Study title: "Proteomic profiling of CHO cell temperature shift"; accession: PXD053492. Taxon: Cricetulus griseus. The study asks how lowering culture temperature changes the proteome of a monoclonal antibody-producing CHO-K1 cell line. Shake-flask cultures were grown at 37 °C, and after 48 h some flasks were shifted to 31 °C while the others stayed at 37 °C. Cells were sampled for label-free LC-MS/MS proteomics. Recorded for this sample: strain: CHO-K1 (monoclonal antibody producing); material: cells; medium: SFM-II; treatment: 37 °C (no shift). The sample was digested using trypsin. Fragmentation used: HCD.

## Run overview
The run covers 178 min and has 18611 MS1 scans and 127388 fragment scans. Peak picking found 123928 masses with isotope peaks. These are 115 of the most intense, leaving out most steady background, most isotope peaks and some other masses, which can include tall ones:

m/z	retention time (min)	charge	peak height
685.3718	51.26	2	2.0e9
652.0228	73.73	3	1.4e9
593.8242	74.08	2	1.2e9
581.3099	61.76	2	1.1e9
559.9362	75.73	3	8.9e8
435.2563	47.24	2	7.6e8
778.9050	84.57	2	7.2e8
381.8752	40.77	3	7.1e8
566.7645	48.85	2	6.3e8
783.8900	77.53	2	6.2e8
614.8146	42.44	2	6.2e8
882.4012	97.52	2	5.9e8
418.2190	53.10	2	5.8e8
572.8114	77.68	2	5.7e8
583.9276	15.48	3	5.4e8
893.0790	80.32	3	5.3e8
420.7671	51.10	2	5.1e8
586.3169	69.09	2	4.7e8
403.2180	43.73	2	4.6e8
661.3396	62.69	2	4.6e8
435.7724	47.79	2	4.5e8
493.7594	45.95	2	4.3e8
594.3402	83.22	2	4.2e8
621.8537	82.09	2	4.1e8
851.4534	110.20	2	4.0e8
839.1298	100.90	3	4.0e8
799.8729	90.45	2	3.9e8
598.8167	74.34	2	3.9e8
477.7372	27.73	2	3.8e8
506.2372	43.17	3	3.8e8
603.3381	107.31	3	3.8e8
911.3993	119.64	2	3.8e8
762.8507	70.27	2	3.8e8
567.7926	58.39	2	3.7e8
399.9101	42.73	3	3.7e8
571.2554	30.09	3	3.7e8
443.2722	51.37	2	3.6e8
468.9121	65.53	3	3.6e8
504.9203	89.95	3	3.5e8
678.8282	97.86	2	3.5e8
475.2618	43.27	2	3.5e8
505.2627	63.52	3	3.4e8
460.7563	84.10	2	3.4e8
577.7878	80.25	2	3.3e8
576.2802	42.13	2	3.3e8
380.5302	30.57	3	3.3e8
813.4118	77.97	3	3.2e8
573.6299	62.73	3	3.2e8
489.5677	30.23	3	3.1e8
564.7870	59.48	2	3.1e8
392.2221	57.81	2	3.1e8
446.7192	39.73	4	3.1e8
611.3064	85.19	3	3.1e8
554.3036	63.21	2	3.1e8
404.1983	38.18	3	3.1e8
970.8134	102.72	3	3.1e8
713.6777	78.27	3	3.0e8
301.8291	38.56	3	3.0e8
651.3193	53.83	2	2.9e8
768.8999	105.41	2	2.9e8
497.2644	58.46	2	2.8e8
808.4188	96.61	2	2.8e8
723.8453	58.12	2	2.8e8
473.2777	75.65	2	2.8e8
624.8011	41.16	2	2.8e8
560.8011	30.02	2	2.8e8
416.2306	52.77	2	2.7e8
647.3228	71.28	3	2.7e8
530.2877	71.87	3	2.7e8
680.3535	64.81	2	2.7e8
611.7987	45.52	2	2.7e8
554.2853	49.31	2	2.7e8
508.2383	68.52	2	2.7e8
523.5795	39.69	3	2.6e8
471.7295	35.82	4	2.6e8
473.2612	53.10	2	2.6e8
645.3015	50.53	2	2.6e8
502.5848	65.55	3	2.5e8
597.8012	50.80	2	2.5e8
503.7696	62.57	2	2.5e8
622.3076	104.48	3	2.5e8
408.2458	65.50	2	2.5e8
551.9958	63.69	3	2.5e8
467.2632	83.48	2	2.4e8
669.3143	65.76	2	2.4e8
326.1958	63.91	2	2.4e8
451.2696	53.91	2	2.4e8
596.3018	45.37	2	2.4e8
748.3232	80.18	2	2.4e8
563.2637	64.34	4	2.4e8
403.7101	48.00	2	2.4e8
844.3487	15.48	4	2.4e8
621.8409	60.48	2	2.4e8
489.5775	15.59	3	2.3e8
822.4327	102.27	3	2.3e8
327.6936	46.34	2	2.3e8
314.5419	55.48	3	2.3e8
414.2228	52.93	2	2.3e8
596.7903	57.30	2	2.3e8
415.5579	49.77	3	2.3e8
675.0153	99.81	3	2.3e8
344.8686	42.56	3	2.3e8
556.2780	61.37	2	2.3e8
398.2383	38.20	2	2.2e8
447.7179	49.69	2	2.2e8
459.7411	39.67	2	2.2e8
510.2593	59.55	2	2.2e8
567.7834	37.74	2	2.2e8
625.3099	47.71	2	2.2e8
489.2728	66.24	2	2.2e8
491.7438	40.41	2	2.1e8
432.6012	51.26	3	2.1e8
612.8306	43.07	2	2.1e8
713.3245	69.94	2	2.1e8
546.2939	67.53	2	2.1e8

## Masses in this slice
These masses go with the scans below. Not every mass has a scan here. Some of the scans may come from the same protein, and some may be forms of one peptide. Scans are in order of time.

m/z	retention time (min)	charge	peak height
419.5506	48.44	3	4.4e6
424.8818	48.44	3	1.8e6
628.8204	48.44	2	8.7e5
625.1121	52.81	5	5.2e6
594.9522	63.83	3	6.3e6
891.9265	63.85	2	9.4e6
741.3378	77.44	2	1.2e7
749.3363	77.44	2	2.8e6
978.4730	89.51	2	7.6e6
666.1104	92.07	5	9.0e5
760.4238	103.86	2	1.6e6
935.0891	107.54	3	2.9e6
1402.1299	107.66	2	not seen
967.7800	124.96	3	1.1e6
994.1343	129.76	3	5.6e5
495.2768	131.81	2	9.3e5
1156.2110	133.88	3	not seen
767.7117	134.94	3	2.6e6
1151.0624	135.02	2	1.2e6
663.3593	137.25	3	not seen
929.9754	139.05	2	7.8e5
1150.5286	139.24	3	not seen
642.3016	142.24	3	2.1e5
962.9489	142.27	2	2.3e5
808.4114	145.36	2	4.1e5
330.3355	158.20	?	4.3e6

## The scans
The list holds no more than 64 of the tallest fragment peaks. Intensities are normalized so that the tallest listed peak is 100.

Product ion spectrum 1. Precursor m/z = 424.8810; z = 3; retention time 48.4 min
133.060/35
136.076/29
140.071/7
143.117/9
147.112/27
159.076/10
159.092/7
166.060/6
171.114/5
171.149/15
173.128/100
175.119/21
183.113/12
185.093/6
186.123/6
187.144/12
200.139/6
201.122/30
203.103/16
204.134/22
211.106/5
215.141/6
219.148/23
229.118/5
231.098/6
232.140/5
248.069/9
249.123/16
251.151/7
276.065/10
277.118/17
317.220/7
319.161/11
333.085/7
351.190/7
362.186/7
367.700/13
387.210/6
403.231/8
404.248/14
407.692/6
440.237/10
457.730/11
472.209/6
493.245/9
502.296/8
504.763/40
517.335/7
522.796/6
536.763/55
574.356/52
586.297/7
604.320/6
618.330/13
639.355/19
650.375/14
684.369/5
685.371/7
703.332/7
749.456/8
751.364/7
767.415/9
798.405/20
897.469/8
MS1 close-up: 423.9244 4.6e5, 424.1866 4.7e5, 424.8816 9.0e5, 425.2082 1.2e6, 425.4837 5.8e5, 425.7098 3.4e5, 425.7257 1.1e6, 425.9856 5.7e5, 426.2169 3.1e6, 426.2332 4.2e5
Ions assigned: y1 +R = 175.12 | y3 +LD = 403.23 | y4 +V = 502.30 | y5 +H = 639.36 | y6 +Q = 767.42 | y7^2 +M(ox) = 457.73 | y8^2 +A = 493.25 | y9^2 +S = 536.76 | y10^2 +V = 586.30 | b2 +TV = 201.12 | y9-64^2 = 504.76 | b2-18 = 183.11 | a2 = 173.13
Likeliest peptide: TVSAM(ox)QHVLDR (0.99)

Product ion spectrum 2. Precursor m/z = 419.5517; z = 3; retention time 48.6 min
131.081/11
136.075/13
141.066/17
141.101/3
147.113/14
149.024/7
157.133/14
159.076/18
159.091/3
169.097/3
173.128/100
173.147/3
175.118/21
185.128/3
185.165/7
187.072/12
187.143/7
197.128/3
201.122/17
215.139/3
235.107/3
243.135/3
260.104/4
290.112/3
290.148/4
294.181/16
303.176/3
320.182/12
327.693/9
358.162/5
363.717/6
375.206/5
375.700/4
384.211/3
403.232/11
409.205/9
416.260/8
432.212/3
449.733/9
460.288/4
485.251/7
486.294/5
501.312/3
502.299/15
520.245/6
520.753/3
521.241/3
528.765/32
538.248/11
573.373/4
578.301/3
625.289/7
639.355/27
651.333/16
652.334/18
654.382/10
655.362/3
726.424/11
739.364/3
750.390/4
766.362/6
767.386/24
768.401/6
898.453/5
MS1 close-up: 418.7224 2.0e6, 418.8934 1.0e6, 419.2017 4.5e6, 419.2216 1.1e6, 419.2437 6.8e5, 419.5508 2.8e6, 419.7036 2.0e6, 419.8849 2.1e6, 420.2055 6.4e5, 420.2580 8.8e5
Against scan 1, the neutral mass is about 15.99 Da lighter. Shared peaks include scan 1's b2, y1, y3, y4 and y5. Moved by the same mass, divided by the ion's charge: that scan's y7^2 to 449.73, y8^2 to 485.25, y9^2 to 528.77, y10^2 to 578.30.
Ions assigned: y1 +R = 175.12 | y2 +D = 290.15 | y3 +L = 403.23 | y4 +V = 502.30 | y5 +H = 639.36 | y5^2 = 320.18 | y6^2 +Q = 384.21 | y7 +M = 898.45 | y7^2 = 449.73 | y8^2 +A = 485.25 | y9^2 +S = 528.77 | y10^2 +V = 578.30 | b2 +TV = 201.12 | y4-17^2 = 243.14 | y6-17 = 750.39 | y6-18^2 = 375.21 | y6-17^2 = 375.70 | y9-17^2 = 520.25 | a2 = 173.13 | int. SA-28 = 131.08 | int. SA-18 = 141.07 | int. SA = 159.08 | int. MQ = 260.10
Likeliest peptide: TVSAMQHVLDR (0.99)

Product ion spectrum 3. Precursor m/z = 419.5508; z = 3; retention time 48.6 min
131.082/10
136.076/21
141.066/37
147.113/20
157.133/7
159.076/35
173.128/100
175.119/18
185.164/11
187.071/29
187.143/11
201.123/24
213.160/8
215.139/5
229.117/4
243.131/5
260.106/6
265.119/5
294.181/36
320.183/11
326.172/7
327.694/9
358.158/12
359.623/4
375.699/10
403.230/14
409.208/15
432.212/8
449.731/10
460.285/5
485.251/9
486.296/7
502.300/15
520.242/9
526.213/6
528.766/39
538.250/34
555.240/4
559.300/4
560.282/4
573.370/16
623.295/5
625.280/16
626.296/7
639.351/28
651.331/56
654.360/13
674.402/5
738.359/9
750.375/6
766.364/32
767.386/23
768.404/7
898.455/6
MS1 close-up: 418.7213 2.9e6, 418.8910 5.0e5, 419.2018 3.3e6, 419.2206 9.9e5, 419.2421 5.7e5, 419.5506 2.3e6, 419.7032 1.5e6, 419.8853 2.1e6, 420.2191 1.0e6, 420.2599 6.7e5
Same precursor as scan 2 and at about the same time. Shared peaks include scan 2's y3, y4, y5, y5^2, y7, y7^2, y8^2 and y9^2.
Ions assigned: y1 +R = 175.12 | y3 +LD = 403.23 | y4 +V = 502.30 | y5 +H = 639.35 | y5^2 = 320.18 | y7 +MQ = 898.46 | y7^2 = 449.73 | y8^2 +A = 485.25 | y9^2 +S = 528.77 | b2 +TV = 201.12 | y6-17^2 = 375.70 | a2 = 173.13
Likeliest peptide: TVSAMQHVLDR (0.99)

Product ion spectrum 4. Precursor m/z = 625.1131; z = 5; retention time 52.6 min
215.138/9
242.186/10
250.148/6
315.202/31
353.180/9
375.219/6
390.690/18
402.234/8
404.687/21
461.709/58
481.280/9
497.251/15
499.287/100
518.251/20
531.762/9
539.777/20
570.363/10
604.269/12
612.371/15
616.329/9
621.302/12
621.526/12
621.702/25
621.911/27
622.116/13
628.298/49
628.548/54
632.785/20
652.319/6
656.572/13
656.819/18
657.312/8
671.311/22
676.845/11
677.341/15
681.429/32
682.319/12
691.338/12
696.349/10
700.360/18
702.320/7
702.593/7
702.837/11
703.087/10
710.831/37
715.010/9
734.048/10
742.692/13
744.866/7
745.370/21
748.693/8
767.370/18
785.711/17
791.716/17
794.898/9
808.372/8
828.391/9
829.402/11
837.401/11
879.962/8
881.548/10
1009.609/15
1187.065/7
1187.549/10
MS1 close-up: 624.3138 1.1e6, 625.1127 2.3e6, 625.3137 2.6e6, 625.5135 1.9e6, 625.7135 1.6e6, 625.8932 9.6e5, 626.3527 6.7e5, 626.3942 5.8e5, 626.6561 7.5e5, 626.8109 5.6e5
Ions assigned: y3 +PAK = 315.20 | y4 +S = 402.23 | y5 +P = 499.29 | y5^2 = 250.15 | y6 +I = 612.37 | y7^2 +H = 375.22 | y13^2 = 676.85 | y14^2 +H = 745.37 | y14^3 = 497.25 | y15^2 +V = 794.90 | y17^2 +GL = 879.96 | y20^3 +DGV = 677.34 | y21^3 +G = 696.35 | y22^3 +L = 734.05 | b6 = 671.31 | b7 +H = 808.37 | b7^2 = 404.69 | b8^2 +N = 461.71 | b9^2 +L = 518.25 | b11^2 +GD = 604.27 | b12^2 +G = 632.79 | b13^2 +V = 682.32 | b14^2 +G = 710.83 | b15^2 +L = 767.37 | b20^3 = 691.34 | b21^3 +A = 715.01 | b22^3 +T = 748.69 | b23^2 +E = 1187.07 | b23^3 = 791.72 | b24^3 +H = 837.40 | y5-18 = 481.28 | b14-17^2 = 702.32 | p-17^5 = 621.70 | int. PSPA = 353.18
Likeliest peptide: RPSTNDHNLGDGVGLVHSNTATEHIPSPAK (0.99)
Probable co-eluting peptide: LKQSLPPGLAVK, charge 2, m/z 625.89; its peaks: b2 = 242.19 | b5 = 570.36 | y7 = 681.43 | y9 = 881.55 | y10 = 1009.61

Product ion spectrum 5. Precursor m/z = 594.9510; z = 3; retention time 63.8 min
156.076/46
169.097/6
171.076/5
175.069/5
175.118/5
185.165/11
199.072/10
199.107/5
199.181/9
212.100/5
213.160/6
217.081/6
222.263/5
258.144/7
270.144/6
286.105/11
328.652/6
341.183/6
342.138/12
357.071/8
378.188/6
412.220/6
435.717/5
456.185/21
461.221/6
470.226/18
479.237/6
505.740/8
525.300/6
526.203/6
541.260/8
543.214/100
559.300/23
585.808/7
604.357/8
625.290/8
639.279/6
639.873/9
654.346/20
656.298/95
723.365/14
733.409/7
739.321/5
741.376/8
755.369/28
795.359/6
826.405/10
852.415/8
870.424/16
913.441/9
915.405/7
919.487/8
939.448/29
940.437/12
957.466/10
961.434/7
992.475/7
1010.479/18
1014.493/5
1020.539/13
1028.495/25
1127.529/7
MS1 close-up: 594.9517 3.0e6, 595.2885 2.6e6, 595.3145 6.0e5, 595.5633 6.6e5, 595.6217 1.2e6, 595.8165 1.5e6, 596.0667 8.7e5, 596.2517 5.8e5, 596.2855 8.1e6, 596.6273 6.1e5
Ions assigned: y1 +H = 156.08 | y3 +GE = 342.14 | y4 +N = 456.19 | y5 +S = 543.21 | y6 +I = 656.30 | y6^2 = 328.65 | y7 +V = 755.37 | y7^2 = 378.19 | y8 +A = 826.41 | y9 +S = 913.44 | b6 = 525.30 | b7 +E = 654.35 | b8 +S = 741.38 | b9 +E = 870.42 | b10 +S = 957.47 | b11 +A = 1028.50 | y6-17 = 639.28 | b8-18 = 723.37 | b9-18 = 852.42 | b10-18 = 939.45 | b11-18 = 1010.48 | int. PA = 169.10 | int. VI-28 = 185.17 | int. ES-18 = 199.07 | int. VI = 213.16 | int. ES = 217.08 | int. SAV = 258.14 | int. PAT = 270.14 | int. PATA = 341.18 | int. PATAA = 412.22 | int. PATAAE = 541.26
Likeliest peptide: LPATAAESESAVISNGEH (0.98)

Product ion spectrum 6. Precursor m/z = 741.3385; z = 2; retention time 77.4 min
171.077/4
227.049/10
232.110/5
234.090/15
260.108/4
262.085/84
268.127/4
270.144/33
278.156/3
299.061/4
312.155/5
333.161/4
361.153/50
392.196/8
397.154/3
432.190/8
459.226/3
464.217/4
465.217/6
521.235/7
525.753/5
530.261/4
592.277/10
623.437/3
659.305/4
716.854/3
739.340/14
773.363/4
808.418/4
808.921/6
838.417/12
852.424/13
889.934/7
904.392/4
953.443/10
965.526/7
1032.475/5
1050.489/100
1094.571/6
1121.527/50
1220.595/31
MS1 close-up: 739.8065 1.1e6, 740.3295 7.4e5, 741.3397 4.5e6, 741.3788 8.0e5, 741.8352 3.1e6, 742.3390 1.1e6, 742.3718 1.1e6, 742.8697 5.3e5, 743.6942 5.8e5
Ions assigned: y2 +MK = 278.16 | y3 +N = 392.20 | y4 +E = 521.24 | y5 +A = 592.28 | y6 +F = 739.34 | y7 +V = 838.42 | y8 +D = 953.44 | y9 +P = 1050.49 | y9^2 = 525.75 | y10 +A = 1121.53 | y11 +V = 1220.60 | b2 +TC(cam) = 262.09 | b3 +V = 361.15 | b4 +A = 432.19 | y9-18 = 1032.48 | a2 = 234.09 | a3 = 333.16 | int. C(cam)V-28 = 232.11 | int. C(cam)V = 260.11 | int. PDV = 312.16 | int. PDVF = 459.23 | int. PDVFA = 530.26 | int. PDVFAE = 659.31
Likeliest peptide: TC(cam)VAPDVFAENMK (0.99)

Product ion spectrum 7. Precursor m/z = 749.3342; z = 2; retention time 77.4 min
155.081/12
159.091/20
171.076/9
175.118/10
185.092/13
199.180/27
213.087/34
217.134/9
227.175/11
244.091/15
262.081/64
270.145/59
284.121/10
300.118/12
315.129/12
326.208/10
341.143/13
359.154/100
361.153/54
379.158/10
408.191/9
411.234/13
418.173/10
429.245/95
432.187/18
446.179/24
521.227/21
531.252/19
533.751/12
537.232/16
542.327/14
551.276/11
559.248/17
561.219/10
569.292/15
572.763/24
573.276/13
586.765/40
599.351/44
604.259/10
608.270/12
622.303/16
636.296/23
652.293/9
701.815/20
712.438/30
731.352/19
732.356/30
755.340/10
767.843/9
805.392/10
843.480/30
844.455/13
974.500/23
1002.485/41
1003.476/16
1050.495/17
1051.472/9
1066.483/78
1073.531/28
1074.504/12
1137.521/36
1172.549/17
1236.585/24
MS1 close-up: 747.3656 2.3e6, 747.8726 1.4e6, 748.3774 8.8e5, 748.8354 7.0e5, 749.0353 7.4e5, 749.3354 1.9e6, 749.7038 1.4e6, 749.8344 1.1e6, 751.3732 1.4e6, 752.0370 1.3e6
Compared with scan 6, this peptide measures about 15.99 Da heavier. Recurring here: that scan's b2, b3 and b4. Shifted by that mass: that scan's y3 to 408.19, y4 to 537.23, y5 to 608.27, y6 to 755.34, y9 to 1066.48.
Ions assigned: y3 +NM(ox)K = 408.19 | y4 +E = 537.23 | y5 +A = 608.27 | y6 +F = 755.34 | y9 +PDV = 1066.48 | y9^2 = 533.75 | y10 +A = 1137.52 | y11 +V = 1236.59 | b2 +TC(cam) = 262.08 | b3 +V = 361.15 | b4 +A = 432.19 | y9-64 = 1002.49 | int. APD = 284.12 | int. AEN = 315.13
Likeliest peptide: TC(cam)VAPDVFAENM(ox)K (0.99)

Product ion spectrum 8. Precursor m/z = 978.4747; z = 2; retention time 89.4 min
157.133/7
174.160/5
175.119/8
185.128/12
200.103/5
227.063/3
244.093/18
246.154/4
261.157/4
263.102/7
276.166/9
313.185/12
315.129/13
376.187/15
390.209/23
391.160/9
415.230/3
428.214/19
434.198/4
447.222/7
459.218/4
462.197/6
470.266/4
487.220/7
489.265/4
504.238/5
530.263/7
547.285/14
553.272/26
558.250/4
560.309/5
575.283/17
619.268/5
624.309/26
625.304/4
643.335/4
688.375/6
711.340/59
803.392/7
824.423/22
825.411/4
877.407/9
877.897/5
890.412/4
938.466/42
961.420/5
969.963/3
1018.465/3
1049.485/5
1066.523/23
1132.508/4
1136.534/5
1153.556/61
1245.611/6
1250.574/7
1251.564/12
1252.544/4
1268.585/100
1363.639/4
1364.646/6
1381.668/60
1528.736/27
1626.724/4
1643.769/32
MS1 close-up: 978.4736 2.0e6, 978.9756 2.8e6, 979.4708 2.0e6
Ions assigned: y1 +R = 175.12 | y2 +T = 276.17 | y3 +N = 390.21 | y4 +Y = 553.27 | y5 +A = 624.31 | y6 +S = 711.34 | y7 +L = 824.42 | y8 +N = 938.47 | y9 +Q = 1066.52 | y10 +S = 1153.56 | y11 +D = 1268.59 | y12 +L = 1381.67 | y13 +F = 1528.74 | y14 +D = 1643.77 | b2 +LA = 185.13 | b3 +Q = 313.19 | b4 +D = 428.21 | b5 +F = 575.28 | b7 +LD = 803.39 | b11 = 1245.61 | y10-17 = 1136.53 | y11-18 = 1250.57 | y11-17 = 1251.56 | y12-17 = 1364.65 | y14-17 = 1626.72 | y15-18^2 = 877.41 | y15-17^2 = 877.90 | b5-17 = 558.25 | a2 = 157.13 | a5 = 547.29 | p-17^2 = 969.96 | int. AQ = 200.10 | int. QD = 244.09 | int. FL = 261.16 | int. DF = 263.10 | int. AQD = 315.13 | int. DFL = 376.19 | int. QDF = 391.16 | int. AQDF = 462.20
Likeliest peptide: LAQDFLDSQNLSAYNTR (0.99)

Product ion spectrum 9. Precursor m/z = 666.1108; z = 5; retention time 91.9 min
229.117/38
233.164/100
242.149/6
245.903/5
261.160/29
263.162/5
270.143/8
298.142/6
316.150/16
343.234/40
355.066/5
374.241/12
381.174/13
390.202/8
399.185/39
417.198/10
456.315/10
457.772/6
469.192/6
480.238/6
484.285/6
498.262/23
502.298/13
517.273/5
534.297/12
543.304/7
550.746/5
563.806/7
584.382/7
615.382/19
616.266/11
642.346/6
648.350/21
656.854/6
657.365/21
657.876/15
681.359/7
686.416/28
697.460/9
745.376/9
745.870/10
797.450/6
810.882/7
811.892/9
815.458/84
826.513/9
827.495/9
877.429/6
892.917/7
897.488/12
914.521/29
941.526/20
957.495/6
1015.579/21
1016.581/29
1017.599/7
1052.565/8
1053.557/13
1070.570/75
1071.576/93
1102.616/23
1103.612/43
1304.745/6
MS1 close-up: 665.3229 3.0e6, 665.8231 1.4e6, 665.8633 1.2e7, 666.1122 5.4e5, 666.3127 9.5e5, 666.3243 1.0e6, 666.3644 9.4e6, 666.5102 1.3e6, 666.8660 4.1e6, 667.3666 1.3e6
Ions assigned: y8 = 897.49 | y10^2 +TQ = 563.81 | y13^2 +ESF = 745.38 | b10^2 = 550.75 | b11^2 +M = 616.27
Likeliest peptide: AYAANSHQEQMLAQYMESFTQGSIEAHKR (0.60)

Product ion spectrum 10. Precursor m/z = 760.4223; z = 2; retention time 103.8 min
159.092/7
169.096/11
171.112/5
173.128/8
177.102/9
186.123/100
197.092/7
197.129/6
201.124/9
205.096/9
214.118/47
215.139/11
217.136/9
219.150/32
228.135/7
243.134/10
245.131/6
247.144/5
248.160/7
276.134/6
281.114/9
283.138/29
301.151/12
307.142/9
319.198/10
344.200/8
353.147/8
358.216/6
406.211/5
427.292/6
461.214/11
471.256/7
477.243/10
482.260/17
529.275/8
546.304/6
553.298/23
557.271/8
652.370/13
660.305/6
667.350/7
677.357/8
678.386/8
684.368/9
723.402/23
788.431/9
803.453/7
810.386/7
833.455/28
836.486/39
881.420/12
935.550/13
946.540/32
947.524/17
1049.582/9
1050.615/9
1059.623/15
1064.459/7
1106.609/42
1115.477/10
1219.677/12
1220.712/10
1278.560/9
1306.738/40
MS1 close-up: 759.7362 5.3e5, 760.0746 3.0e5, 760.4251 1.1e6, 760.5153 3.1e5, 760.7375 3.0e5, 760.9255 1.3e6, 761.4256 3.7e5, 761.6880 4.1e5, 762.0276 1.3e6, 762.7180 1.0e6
Ions assigned: y2 +TK = 248.16 | y3 +A = 319.20 | y4 +Y = 482.26 | y5 +A = 553.30 | y6 +V = 652.37 | y7 +A = 723.40 | y8 +L = 836.49 | y9 +V = 935.55 | y11 +GN = 1106.61 | y13 +SL = 1306.74 | b2 +NV = 214.12 | b3 +S = 301.15 | b5 +LG = 471.26 | b7 +NV = 684.37 | b2-17 = 197.09 | b3-18 = 283.14 | a2 = 186.12 | int. LG = 171.11 | int. SL-28 = 173.13 | int. SL = 201.12
Likeliest peptide: NVSLGNVLAVAYATK (0.99)

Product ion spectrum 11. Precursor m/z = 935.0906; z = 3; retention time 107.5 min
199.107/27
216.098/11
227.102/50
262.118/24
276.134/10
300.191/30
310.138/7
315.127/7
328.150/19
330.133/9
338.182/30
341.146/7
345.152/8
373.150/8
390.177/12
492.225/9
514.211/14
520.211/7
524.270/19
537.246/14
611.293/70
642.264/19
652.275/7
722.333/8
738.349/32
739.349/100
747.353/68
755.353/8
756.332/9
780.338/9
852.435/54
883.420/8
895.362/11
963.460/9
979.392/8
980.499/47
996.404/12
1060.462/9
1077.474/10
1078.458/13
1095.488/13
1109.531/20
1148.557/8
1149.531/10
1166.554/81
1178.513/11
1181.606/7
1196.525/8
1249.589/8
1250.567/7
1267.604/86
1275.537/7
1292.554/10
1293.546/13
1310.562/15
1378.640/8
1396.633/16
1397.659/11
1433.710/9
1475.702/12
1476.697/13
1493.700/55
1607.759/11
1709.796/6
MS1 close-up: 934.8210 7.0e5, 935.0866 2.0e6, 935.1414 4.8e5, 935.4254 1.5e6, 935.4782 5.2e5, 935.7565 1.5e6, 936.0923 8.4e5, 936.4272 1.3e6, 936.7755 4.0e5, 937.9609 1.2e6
Ions assigned: y2 +YR = 338.18 | y3 +W = 524.27 | y4 +S = 611.29 | y5 +Q = 739.35 | y6 +I = 852.44 | y7 +Q = 980.50 | y8 +E = 1109.53 | y9 +G = 1166.55 | y10 +T = 1267.60 | y11 +E = 1396.63 | y12 +P = 1493.70 | y12^2 = 747.35 | y13 +N = 1607.76 | b3 +GAF = 276.13 | b4 +N = 390.18 | b5 +F = 537.25 | b6 +D = 652.28 | b7 +Q = 780.34 | b8 +D = 895.36 | b9 +T = 996.40 | b10 +V = 1095.49 | b11 +T = 1196.53 | b12 +N = 1310.56 | y5-17 = 722.33 | y7-17 = 963.46 | y9-18 = 1148.56 | y9-17 = 1149.53 | y10-18 = 1249.59 | y10-17 = 1250.57 | y11-18 = 1378.64 | y12-18 = 1475.70 | y12-17 = 1476.70 | y12-18^2 = 738.35 | b4-17 = 373.15 | b5-17 = 520.21 | b9-17 = 979.39 | b10-18 = 1077.47 | b10-17 = 1078.46 | b11-18 = 1178.51 | b12-18 = 1292.55 | b12-17 = 1293.55 | int. PE-28 = 199.11 | int. TN = 216.10 | int. PE = 227.10 | int. FN = 262.12 | int. PET-18 = 310.14 | int. GEQ = 315.13 | int. PET = 328.15 | int. NPE = 341.15 | int. PETGE = 514.21
Likeliest peptide: GAFNFDQDTVTNPETGEQIQSWYR (0.99)

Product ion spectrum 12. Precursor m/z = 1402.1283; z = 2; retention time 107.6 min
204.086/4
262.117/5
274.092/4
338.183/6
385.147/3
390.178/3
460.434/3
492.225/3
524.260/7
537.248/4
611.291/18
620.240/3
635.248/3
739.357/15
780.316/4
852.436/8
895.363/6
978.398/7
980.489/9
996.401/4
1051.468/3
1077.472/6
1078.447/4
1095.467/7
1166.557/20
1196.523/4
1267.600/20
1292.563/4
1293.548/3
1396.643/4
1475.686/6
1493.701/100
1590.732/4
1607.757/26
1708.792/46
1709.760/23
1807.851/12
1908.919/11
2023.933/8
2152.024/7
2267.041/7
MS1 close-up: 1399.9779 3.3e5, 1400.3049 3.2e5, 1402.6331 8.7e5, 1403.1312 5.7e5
The same neutral mass as scan 11, in a different charge state and at about the same time. Shared peaks include that scan's y5, y6, y7, y9, y10, y11, y12 and y13.
Ions assigned: y2 +YR = 338.18 | y3 +W = 524.26 | y4 +S = 611.29 | y5 +Q = 739.36 | y6 +I = 852.44 | y7 +Q = 980.49 | y9 +GE = 1166.56 | y10 +T = 1267.60 | y11 +E = 1396.64 | y12 +P = 1493.70 | y13 +N = 1607.76 | y14 +T = 1708.79 | y15 +V = 1807.85 | y16 +T = 1908.92 | y17 +D = 2023.93 | y18 +Q = 2152.02 | y19 +D = 2267.04 | b4 = 390.18 | b5 +F = 537.25 | b7 +DQ = 780.32 | b8 +D = 895.36 | b9 +T = 996.40 | b10 +V = 1095.47 | b11 +T = 1196.52 | y12-18 = 1475.69 | y13-17 = 1590.73 | b6-17 = 635.25 | b9-18 = 978.40 | b10-18 = 1077.47 | b10-17 = 1078.45 | b12-18 = 1292.56 | b12-17 = 1293.55 | int. FN = 262.12
Likeliest peptide: GAFNFDQDTVTNPETGEQIQSWYR (0.99)

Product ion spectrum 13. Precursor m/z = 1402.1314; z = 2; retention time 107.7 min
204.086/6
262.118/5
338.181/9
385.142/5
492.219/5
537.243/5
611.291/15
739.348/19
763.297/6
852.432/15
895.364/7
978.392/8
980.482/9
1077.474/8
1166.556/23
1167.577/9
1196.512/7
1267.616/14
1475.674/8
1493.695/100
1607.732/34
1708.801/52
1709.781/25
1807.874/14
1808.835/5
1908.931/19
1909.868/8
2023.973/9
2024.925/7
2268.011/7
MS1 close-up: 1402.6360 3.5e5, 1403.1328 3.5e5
The same neutral mass as scan 11, at another charge and at about the same time. The peaks in common include that scan's y4, y5, y6, y7, y9, y10, y12 and y13.
Ions assigned: y2 +YR = 338.18 | y4 +SW = 611.29 | y5 +Q = 739.35 | y6 +I = 852.43 | y7 +Q = 980.48 | y9 +GE = 1166.56 | y10 +T = 1267.62 | y12 +PE = 1493.70 | y13 +N = 1607.73 | y14 +T = 1708.80 | y15 +V = 1807.87 | y16 +T = 1908.93 | y17 +D = 2023.97 | b5 = 537.24 | b8 +DQD = 895.36 | b11 +TVT = 1196.51 | y12-18 = 1475.67 | b7-17 = 763.30 | b9-18 = 978.39 | b10-18 = 1077.47 | int. FN = 262.12
Likeliest peptide: GAFNFDQDTVTNPETGEQIQSWYR (0.99)

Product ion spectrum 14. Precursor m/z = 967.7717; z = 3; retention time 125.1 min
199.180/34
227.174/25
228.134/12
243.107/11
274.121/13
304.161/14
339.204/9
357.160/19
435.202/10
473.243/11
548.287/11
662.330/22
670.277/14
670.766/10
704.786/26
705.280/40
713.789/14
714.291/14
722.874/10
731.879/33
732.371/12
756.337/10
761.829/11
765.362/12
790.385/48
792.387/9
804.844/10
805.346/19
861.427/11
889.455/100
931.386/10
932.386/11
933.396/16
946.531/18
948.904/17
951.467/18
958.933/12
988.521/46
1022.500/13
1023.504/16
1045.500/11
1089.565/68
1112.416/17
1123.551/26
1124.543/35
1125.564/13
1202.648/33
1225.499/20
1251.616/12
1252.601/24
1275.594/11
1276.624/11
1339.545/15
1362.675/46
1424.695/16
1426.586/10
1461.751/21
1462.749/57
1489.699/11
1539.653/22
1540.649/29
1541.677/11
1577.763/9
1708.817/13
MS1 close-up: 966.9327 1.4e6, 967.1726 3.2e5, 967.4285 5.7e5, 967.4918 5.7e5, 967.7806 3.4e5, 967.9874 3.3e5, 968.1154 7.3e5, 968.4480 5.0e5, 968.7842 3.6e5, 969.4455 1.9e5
Ions assigned: y2 +ER = 304.16 | y3 +M = 435.20 | y4 +L = 548.29 | y5 +N = 662.33 | y6 +Q = 790.39 | y7 +V = 889.46 | y8 +V = 988.52 | y9 +T = 1089.57 | y10 +L = 1202.65 | y11 +C(cam) = 1362.68 | b9 = 1112.42 | b10 +I = 1225.50 | b11 +N = 1339.55 | b11^2 = 670.28 | b12 +S = 1426.59 | b12^2 = 713.79 | b13 +L = 1539.65 | b12-18^2 = 704.79 | b12-17^2 = 705.28 | b13-17^2 = 761.83 | b16-17^2 = 948.90 | int. IN = 228.13 | int. QN = 243.11 | int. LC(cam) = 274.12 | b12^2 isotope = 714.29 | b13 isotope = 1540.65
Likeliest peptide: MGFC(cam)TDREDINSLC(cam)LTVVQNLMER (0.90)

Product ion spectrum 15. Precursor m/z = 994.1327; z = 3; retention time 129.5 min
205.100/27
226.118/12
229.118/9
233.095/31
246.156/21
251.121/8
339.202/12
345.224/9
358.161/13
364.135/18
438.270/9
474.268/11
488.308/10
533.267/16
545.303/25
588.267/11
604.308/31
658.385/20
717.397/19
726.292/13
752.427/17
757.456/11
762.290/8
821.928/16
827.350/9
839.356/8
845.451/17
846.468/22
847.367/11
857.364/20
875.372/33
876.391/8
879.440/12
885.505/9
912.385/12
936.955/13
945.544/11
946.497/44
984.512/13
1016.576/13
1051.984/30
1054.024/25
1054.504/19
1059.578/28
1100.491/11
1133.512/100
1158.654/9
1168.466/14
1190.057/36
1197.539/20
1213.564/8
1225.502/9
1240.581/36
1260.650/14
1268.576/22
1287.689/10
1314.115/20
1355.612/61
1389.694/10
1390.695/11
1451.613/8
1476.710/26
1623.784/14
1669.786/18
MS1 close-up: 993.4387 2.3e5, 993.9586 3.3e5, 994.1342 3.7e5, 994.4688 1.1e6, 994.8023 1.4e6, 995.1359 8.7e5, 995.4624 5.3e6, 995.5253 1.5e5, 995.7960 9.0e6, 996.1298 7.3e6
Ions assigned: y2 +AR = 246.16 | y5 +TAD = 533.27 | y6 +A = 604.31 | y7 +L = 717.40 | y8 +Q = 845.45 | y9 +T = 946.50 | y10 +L = 1059.58 | y11 +V = 1158.65 | y12 +E = 1287.69 | b6 = 827.35 | b9 +PED = 1168.47 | b10 +G = 1225.50 | b12 +PE = 1451.61 | b12^2 = 726.29 | b14^2 +LE = 847.37 | int. EEV = 358.16
Likeliest peptide: SFC(cam)ERFPEDGPELEEVLTQLATADAR (0.99)
Probable co-eluting peptide: TMMFSEDEAVC(cam)VVDLLK, charge 2, m/z 993.96; its peaks: b2 = 233.10 | b3 = 364.14 | y4 = 488.31 | y8 = 945.54 | y9 = 1016.58 | y11 = 1260.65 | y12 = 1389.69

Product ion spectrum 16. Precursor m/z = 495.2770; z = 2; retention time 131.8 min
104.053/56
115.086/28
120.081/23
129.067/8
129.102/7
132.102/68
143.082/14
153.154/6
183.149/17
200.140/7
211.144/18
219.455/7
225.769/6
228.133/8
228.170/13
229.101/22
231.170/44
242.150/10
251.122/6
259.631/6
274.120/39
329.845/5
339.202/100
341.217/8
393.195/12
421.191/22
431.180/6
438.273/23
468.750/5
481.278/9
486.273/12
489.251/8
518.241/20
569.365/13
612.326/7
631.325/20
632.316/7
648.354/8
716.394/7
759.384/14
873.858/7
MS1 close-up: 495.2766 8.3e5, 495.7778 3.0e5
Ions assigned: y1 +L = 132.10 | y2 +V = 231.17 | y5 +PLQ = 569.37 | b2 +AA = 143.08 | b3 +M = 274.12 | b4 +F = 421.19 | b5 +P = 518.24 | b6 +L = 631.33 | b7 +Q = 759.38 | y3-18 = 341.22 | a2 = 115.09 | a4 = 393.20 | p-18^2 = 486.27 | int. PL-28 = 183.15 | int. QV-28 = 200.14 | int. PL = 211.14 | int. QV = 228.13 | int. LQ = 242.15 | int. PLQ = 339.20 | int. PLQV = 438.27 | int. MFPL = 489.25 | imm. M = 104.05 | imm. F = 120.08
Likeliest peptide: AAMFPLQVL (0.99)

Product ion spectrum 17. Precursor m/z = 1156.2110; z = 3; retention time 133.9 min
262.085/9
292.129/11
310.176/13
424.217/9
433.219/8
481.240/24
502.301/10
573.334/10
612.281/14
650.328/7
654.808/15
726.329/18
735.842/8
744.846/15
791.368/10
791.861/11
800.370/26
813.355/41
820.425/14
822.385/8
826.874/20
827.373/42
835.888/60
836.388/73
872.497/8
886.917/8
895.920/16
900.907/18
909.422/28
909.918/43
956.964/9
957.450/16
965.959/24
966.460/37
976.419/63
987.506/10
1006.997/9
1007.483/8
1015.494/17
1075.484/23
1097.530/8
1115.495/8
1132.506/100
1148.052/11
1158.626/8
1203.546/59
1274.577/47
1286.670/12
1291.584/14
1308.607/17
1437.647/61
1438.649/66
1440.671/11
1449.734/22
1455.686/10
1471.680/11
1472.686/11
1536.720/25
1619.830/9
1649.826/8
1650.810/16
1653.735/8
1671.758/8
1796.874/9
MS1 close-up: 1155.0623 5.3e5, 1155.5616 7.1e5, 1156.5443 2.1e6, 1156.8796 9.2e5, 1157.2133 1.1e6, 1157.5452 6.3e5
Ions assigned: y2 +YK = 310.18 | y3 +N = 424.22 | y4 +G = 481.24 | y5 +M = 612.28 | y6 +N = 726.33 | y7 +S = 813.36 | y8 +Y = 976.42 | y9 +V = 1075.48 | y10 +G = 1132.51 | y11 +A = 1203.55 | y12 +A = 1274.58 | y13 +Y = 1437.65 | y14 +V = 1536.72 | y15 +L = 1649.83 | y16 +F = 1796.87 | b6 = 650.33 | b8 +GL = 820.43 | b12 = 1308.61 | b12^2 = 654.81 | b13 +Y = 1471.68 | b14^2 +Q = 800.37 | b15^2 +A = 835.89 | b16^2 +F = 909.42 | b17^2 +L = 965.96 | b18^2 +V = 1015.49 | y10-17 = 1115.50 | b4-17 = 433.22 | b12-17 = 1291.58 | b14-18^2 = 791.37 | b14-17^2 = 791.86 | b15-17 = 1653.74 | b15-18^2 = 826.87 | b15-17^2 = 827.37 | b16-17^2 = 900.91 | b17-18^2 = 956.96 | b17-17^2 = 957.45 | b18-17^2 = 1007.00 | int. YQ = 292.13 | b15^2 isotope = 836.39 | b16^2 isotope = 909.92 | b17^2 isotope = 966.46 | y13 isotope = 1438.65 | b13 isotope = 1472.69
Likeliest peptide: QHALAEGLTEEEYQAFLVYAAGVYSNMGNYK (0.99)

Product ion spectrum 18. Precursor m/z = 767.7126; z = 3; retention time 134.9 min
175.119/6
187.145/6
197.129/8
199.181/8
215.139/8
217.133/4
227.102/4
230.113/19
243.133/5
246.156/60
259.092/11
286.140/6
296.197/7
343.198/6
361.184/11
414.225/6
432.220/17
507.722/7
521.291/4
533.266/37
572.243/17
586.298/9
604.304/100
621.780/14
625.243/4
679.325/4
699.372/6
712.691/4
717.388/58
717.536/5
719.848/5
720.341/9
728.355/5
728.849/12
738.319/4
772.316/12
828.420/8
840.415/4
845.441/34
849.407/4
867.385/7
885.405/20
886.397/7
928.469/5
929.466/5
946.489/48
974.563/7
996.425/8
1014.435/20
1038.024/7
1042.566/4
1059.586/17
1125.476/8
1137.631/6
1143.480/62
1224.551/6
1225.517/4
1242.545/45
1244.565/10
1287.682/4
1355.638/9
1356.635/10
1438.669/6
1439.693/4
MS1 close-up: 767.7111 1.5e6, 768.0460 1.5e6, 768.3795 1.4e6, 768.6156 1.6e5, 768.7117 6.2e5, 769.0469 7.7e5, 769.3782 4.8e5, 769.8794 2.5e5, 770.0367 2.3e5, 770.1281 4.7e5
Relative to scan 15, the neutral mass is about 679.26 Da lighter. Recurring here: scan 15's y2, y5, y6, y7, y8, y9, y10 and y12.
Ions assigned: y1 +R = 175.12 | y2 +A = 246.16 | y3 +D = 361.18 | y4 +A = 432.22 | y5 +T = 533.27 | y6 +A = 604.30 | y7 +L = 717.39 | y8 +Q = 845.44 | y9 +T = 946.49 | y10 +L = 1059.59 | y12 +EV = 1287.68 | b7 = 772.32 | b8 +L = 885.41 | b9 +E = 1014.44 | b10 +E = 1143.48 | b11 +V = 1242.55 | b12 +L = 1355.64 | y6-18 = 586.30 | y7-18 = 699.37 | y8-17 = 828.42 | y8-18^2 = 414.23 | y9-18 = 928.47 | y9-17 = 929.47 | y10-17 = 1042.57 | y10-18^2 = 521.29 | b8-18 = 867.39 | b9-18 = 996.43 | b10-18 = 1125.48 | b11-18 = 1224.55 | b13-18 = 1438.67 | a2 = 217.13 | int. LT-28 = 187.15 | int. LT-18 = 197.13 | int. LT = 215.14 | int. PE = 227.10 | int. TQ = 230.11 | int. EL = 243.13 | int. EE = 259.09 | int. LTQ = 343.20 | int. PEDGPE = 625.24 | b12 isotope = 1356.64
Likeliest peptide: FPEDGPELEEVLTQLATADAR (0.95)

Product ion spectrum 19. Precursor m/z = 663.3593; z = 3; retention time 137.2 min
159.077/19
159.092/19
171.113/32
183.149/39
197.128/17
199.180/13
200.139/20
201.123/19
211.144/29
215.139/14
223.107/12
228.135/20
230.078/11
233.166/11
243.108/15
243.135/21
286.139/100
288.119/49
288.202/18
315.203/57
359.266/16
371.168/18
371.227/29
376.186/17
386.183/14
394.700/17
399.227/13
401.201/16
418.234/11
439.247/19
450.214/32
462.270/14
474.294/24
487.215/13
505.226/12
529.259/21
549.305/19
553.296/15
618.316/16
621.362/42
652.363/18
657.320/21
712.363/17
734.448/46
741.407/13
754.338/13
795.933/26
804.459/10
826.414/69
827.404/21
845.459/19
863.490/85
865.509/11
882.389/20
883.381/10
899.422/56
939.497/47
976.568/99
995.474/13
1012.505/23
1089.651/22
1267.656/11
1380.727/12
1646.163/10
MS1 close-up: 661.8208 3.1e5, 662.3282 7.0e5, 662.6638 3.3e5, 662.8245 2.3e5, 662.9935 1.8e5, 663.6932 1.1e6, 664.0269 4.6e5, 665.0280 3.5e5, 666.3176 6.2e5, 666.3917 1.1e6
Ions assigned: y3 +LVK = 359.27 | y4 +D = 474.29 | y5 +F = 621.36 | y6 +L = 734.45 | y7 +E = 863.49 | y8 +L = 976.57 | y9 +L = 1089.65 | b2 +TG = 159.08 | b3 +E = 288.12 | b4 +I = 401.20 | b5 +Q = 529.26 | b7 +GA = 657.32 | b9 +NQ = 899.42 | b10 +L = 1012.51 | b8-17 = 754.34 | b9-17 = 882.39 | b10-17 = 995.47 | int. GAN = 243.11 | int. QGAN = 371.17 | int. LFD = 376.19
Likeliest peptide: TGEIQGANQLLELFDLVK (0.99)

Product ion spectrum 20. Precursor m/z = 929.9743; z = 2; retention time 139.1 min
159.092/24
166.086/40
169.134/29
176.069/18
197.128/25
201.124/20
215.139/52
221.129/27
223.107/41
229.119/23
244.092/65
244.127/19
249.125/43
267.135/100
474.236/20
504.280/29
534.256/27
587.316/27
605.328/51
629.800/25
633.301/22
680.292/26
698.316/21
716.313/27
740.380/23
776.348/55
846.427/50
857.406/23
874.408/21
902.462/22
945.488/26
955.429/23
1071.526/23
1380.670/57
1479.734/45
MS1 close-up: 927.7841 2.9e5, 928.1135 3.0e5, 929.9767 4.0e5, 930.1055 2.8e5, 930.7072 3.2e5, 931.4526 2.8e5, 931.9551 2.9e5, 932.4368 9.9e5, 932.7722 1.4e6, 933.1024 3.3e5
Ions assigned: y1 +F = 166.09 | y2 +T = 267.14 | b2 +DK = 244.13 | b4 +FL = 504.28 | b5 +T = 605.33 | b12 = 1380.67 | b13 +V = 1479.73 | b13^2 = 740.38 | y2-18 = 249.13 | b5-18 = 587.32
Likeliest peptide: DKFLTPDFTSLDVLTF (0.90)

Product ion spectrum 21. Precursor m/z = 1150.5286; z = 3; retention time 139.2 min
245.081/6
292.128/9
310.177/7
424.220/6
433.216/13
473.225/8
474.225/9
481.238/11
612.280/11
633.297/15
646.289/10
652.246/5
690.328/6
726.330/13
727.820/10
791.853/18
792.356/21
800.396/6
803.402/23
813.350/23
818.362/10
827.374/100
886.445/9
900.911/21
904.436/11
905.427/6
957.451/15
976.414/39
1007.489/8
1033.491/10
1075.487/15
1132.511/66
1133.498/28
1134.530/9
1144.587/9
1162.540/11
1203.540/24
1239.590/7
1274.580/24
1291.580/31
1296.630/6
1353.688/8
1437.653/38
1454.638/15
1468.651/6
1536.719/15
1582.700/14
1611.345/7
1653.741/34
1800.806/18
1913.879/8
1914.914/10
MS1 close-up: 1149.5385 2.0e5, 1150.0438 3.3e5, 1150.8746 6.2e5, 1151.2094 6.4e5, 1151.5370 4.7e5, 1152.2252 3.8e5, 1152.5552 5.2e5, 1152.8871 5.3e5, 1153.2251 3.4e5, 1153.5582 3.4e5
Against scan 17, this peptide measures about 17.05 Da lighter. Shared peaks include that scan's y7, y8, y9, y10, y11, y12, y13 and y14. Shifted by that mass, divided by the ion's charge: scan 17's b12 to 1291.58, b12^2 to 646.29, b13 to 1454.64, b14^2 to 791.85, b15^2 to 827.37.
Ions assigned: y2 +YK = 310.18 | y3 +N = 424.22 | y4 +G = 481.24 | y5 +M = 612.28 | y6 +N = 726.33 | y7 +S = 813.35 | y8 +Y = 976.41 | y9 +V = 1075.49 | y10 +G = 1132.51 | y11 +A = 1203.54 | y12 +A = 1274.58 | y13 +Y = 1437.65 | y14 +V = 1536.72 | b4 = 433.22 | b6 +AE = 633.30 | b7 +G = 690.33 | b8 +L = 803.40 | b9 +T = 904.44 | b10 +E = 1033.49 | b11 +E = 1162.54 | b12 +E = 1291.58 | b12^2 = 646.29 | b13 +Y = 1454.64 | b13^2 = 727.82 | b14 +Q = 1582.70 | b14^2 = 791.85 | b15 +A = 1653.74 | b15^2 = 827.37 | b16 +F = 1800.81 | b16^2 = 900.91 | b17 +L = 1913.88 | b17^2 = 957.45 | b9-18 = 886.45 | b15-18^2 = 818.36 | int. YQ = 292.13 | int. LTEE = 473.23 | b14^2 isotope = 792.36
Likeliest peptide: (pyro)-QHALAEGLTEEEYQAFLVYAAGVYSNMGNYK (0.99)

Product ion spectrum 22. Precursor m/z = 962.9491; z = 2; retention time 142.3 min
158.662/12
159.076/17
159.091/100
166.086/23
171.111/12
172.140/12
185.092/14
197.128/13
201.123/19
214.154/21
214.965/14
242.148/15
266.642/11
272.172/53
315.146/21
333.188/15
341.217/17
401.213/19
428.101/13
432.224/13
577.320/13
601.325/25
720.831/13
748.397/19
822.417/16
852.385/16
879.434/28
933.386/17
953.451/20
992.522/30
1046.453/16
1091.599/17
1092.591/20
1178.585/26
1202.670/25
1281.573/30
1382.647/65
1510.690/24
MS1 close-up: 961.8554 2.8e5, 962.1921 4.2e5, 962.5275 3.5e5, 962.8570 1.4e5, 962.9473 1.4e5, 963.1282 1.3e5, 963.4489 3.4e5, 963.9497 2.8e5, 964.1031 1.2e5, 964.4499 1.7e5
Ions assigned: y2 +PR = 272.17 | y3 +E = 401.21 | y5 +SL = 601.33 | y6 +F = 748.40 | y7 +M = 879.43 | y8 +L = 992.52 | y10 +GE = 1178.59 | y11 +C = 1281.57 | y12 +T = 1382.65 | y13 +Q = 1510.69 | b8 = 933.39 | b9 +L = 1046.45 | a2 = 201.12 | int. WQ = 315.15 | imm. W = 159.09
Likeliest peptide: DLWQTCGELMFSLEPR (0.99)

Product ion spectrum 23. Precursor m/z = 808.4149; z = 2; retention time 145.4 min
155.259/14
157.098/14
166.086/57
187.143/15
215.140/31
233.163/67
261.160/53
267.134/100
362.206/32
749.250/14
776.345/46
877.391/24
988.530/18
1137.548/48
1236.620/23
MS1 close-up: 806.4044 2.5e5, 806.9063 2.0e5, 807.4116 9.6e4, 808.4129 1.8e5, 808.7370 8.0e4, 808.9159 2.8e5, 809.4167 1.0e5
Compared with scan 20, this peptide measures about 243.12 Da lighter. Shared peaks include scan 20's y1 and y2. Moved by the same mass: scan 20's b4 to 261.16 (b2 here), b5 to 362.21 (b3 here), b12 to 1137.55 (b10 here), b13 to 1236.62 (b11 here).
Ions assigned: y1 +F = 166.09 | y2 +T = 267.13 | b2 +FL = 261.16 | b3 +T = 362.21 | b10 = 1137.55 | b11 +V = 1236.62 | a2 = 233.16 | int. LT-28 = 187.14 | int. LT = 215.14
Likeliest peptide: FLTPDFTSLDVLTF (0.90)

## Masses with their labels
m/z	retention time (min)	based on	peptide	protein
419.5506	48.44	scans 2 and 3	TVSAMQHVLDR	Pdxk
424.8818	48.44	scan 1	TVSAM(ox)QHVLDR	Pdxk
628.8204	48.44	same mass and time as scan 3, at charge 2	TVSAMQHVLDR	Pdxk
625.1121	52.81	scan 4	RPSTNDHNLGDGVGLVHSNTATEHIPSPAK	HMGCS1
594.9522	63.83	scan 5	LPATAAESESAVISNGEH	HMGCS1
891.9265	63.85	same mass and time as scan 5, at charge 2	LPATAAESESAVISNGEH	HMGCS1
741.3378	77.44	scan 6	TC(cam)VAPDVFAENMK	HMGCS1
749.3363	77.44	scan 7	TC(cam)VAPDVFAENM(ox)K	HMGCS1
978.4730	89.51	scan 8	LAQDFLDSQNLSAYNTR	Dipeptidyl peptidase 3 (A0A061IAX6)
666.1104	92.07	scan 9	AYAANSHQEQMLAQYMESFTQGSIEAHKR (uncertain)	Dipeptidyl peptidase 3 (A0A061IAX6), if the peptide is right
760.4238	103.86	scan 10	NVSLGNVLAVAYATK	Dipeptidyl peptidase 3 (A0A061IAX6)
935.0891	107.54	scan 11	GAFNFDQDTVTNPETGEQIQSWYR	Dipeptidyl peptidase 3 (A0A061IAX6)
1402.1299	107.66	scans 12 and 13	GAFNFDQDTVTNPETGEQIQSWYR	Dipeptidyl peptidase 3 (A0A061IAX6)
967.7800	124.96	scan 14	MGFC(cam)TDREDINSLC(cam)LTVVQNLMER	HMGCS1
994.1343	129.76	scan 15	SFC(cam)ERFPEDGPELEEVLTQLATADAR	Dipeptidyl peptidase 3 (A0A061IAX6)
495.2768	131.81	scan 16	AAMFPLQVL	Pdxk
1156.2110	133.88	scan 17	QHALAEGLTEEEYQAFLVYAAGVYSNMGNYK	Dipeptidyl peptidase 3 (A0A061IAX6)
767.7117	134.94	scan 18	FPEDGPELEEVLTQLATADAR	Dipeptidyl peptidase 3 (A0A061IAX6)
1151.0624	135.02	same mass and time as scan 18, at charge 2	FPEDGPELEEVLTQLATADAR	Dipeptidyl peptidase 3 (A0A061IAX6)
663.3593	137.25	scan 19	TGEIQGANQLLELFDLVK	Magnesium-dependent phosphatase 1 (A0A8C2MFV5)
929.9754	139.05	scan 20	DKFLTPDFTSLDVLTF	Dipeptidyl peptidase 3 (A0A061IAX6)
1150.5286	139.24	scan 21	(pyro)-QHALAEGLTEEEYQAFLVYAAGVYSNMGNYK	Dipeptidyl peptidase 3 (A0A061IAX6)
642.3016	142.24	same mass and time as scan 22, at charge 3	DLWQTCGELMFSLEPR	Dipeptidyl peptidase 3 (A0A061IAX6)
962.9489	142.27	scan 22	DLWQTCGELMFSLEPR	Dipeptidyl peptidase 3 (A0A061IAX6)
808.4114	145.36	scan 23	FLTPDFTSLDVLTF	Dipeptidyl peptidase 3 (A0A061IAX6)
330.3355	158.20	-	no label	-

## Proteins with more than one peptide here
- Scans 1, 2, 3 and 16: 2 peptides of Pyridoxal kinase (Pdxk, A0A3L7IG66). These scans cover residues 23-31 and 259-269 of its 312 residues.
- Scans 4, 5, 6, 7 and 14: 4 peptides of Hydroxymethylglutaryl-CoA synthase, cytoplasmic (HMGCS1, P13704). These scans cover residues 56-79, 416-428, 469-498 and 503-520 of its 520 residues.
- Scans 8, 10, 11, 12, 13, 15, 17, 18, 20, 21, 22 and 23: 9 peptides of Dipeptidyl peptidase 3 (H671_3g10129, A0A061IAX6). These scans cover residues 102-132, 167-182, 208-224, 391-406, 431-445, 492-515 and 724-749 of its 763 residues. Scan 9 may belong here too.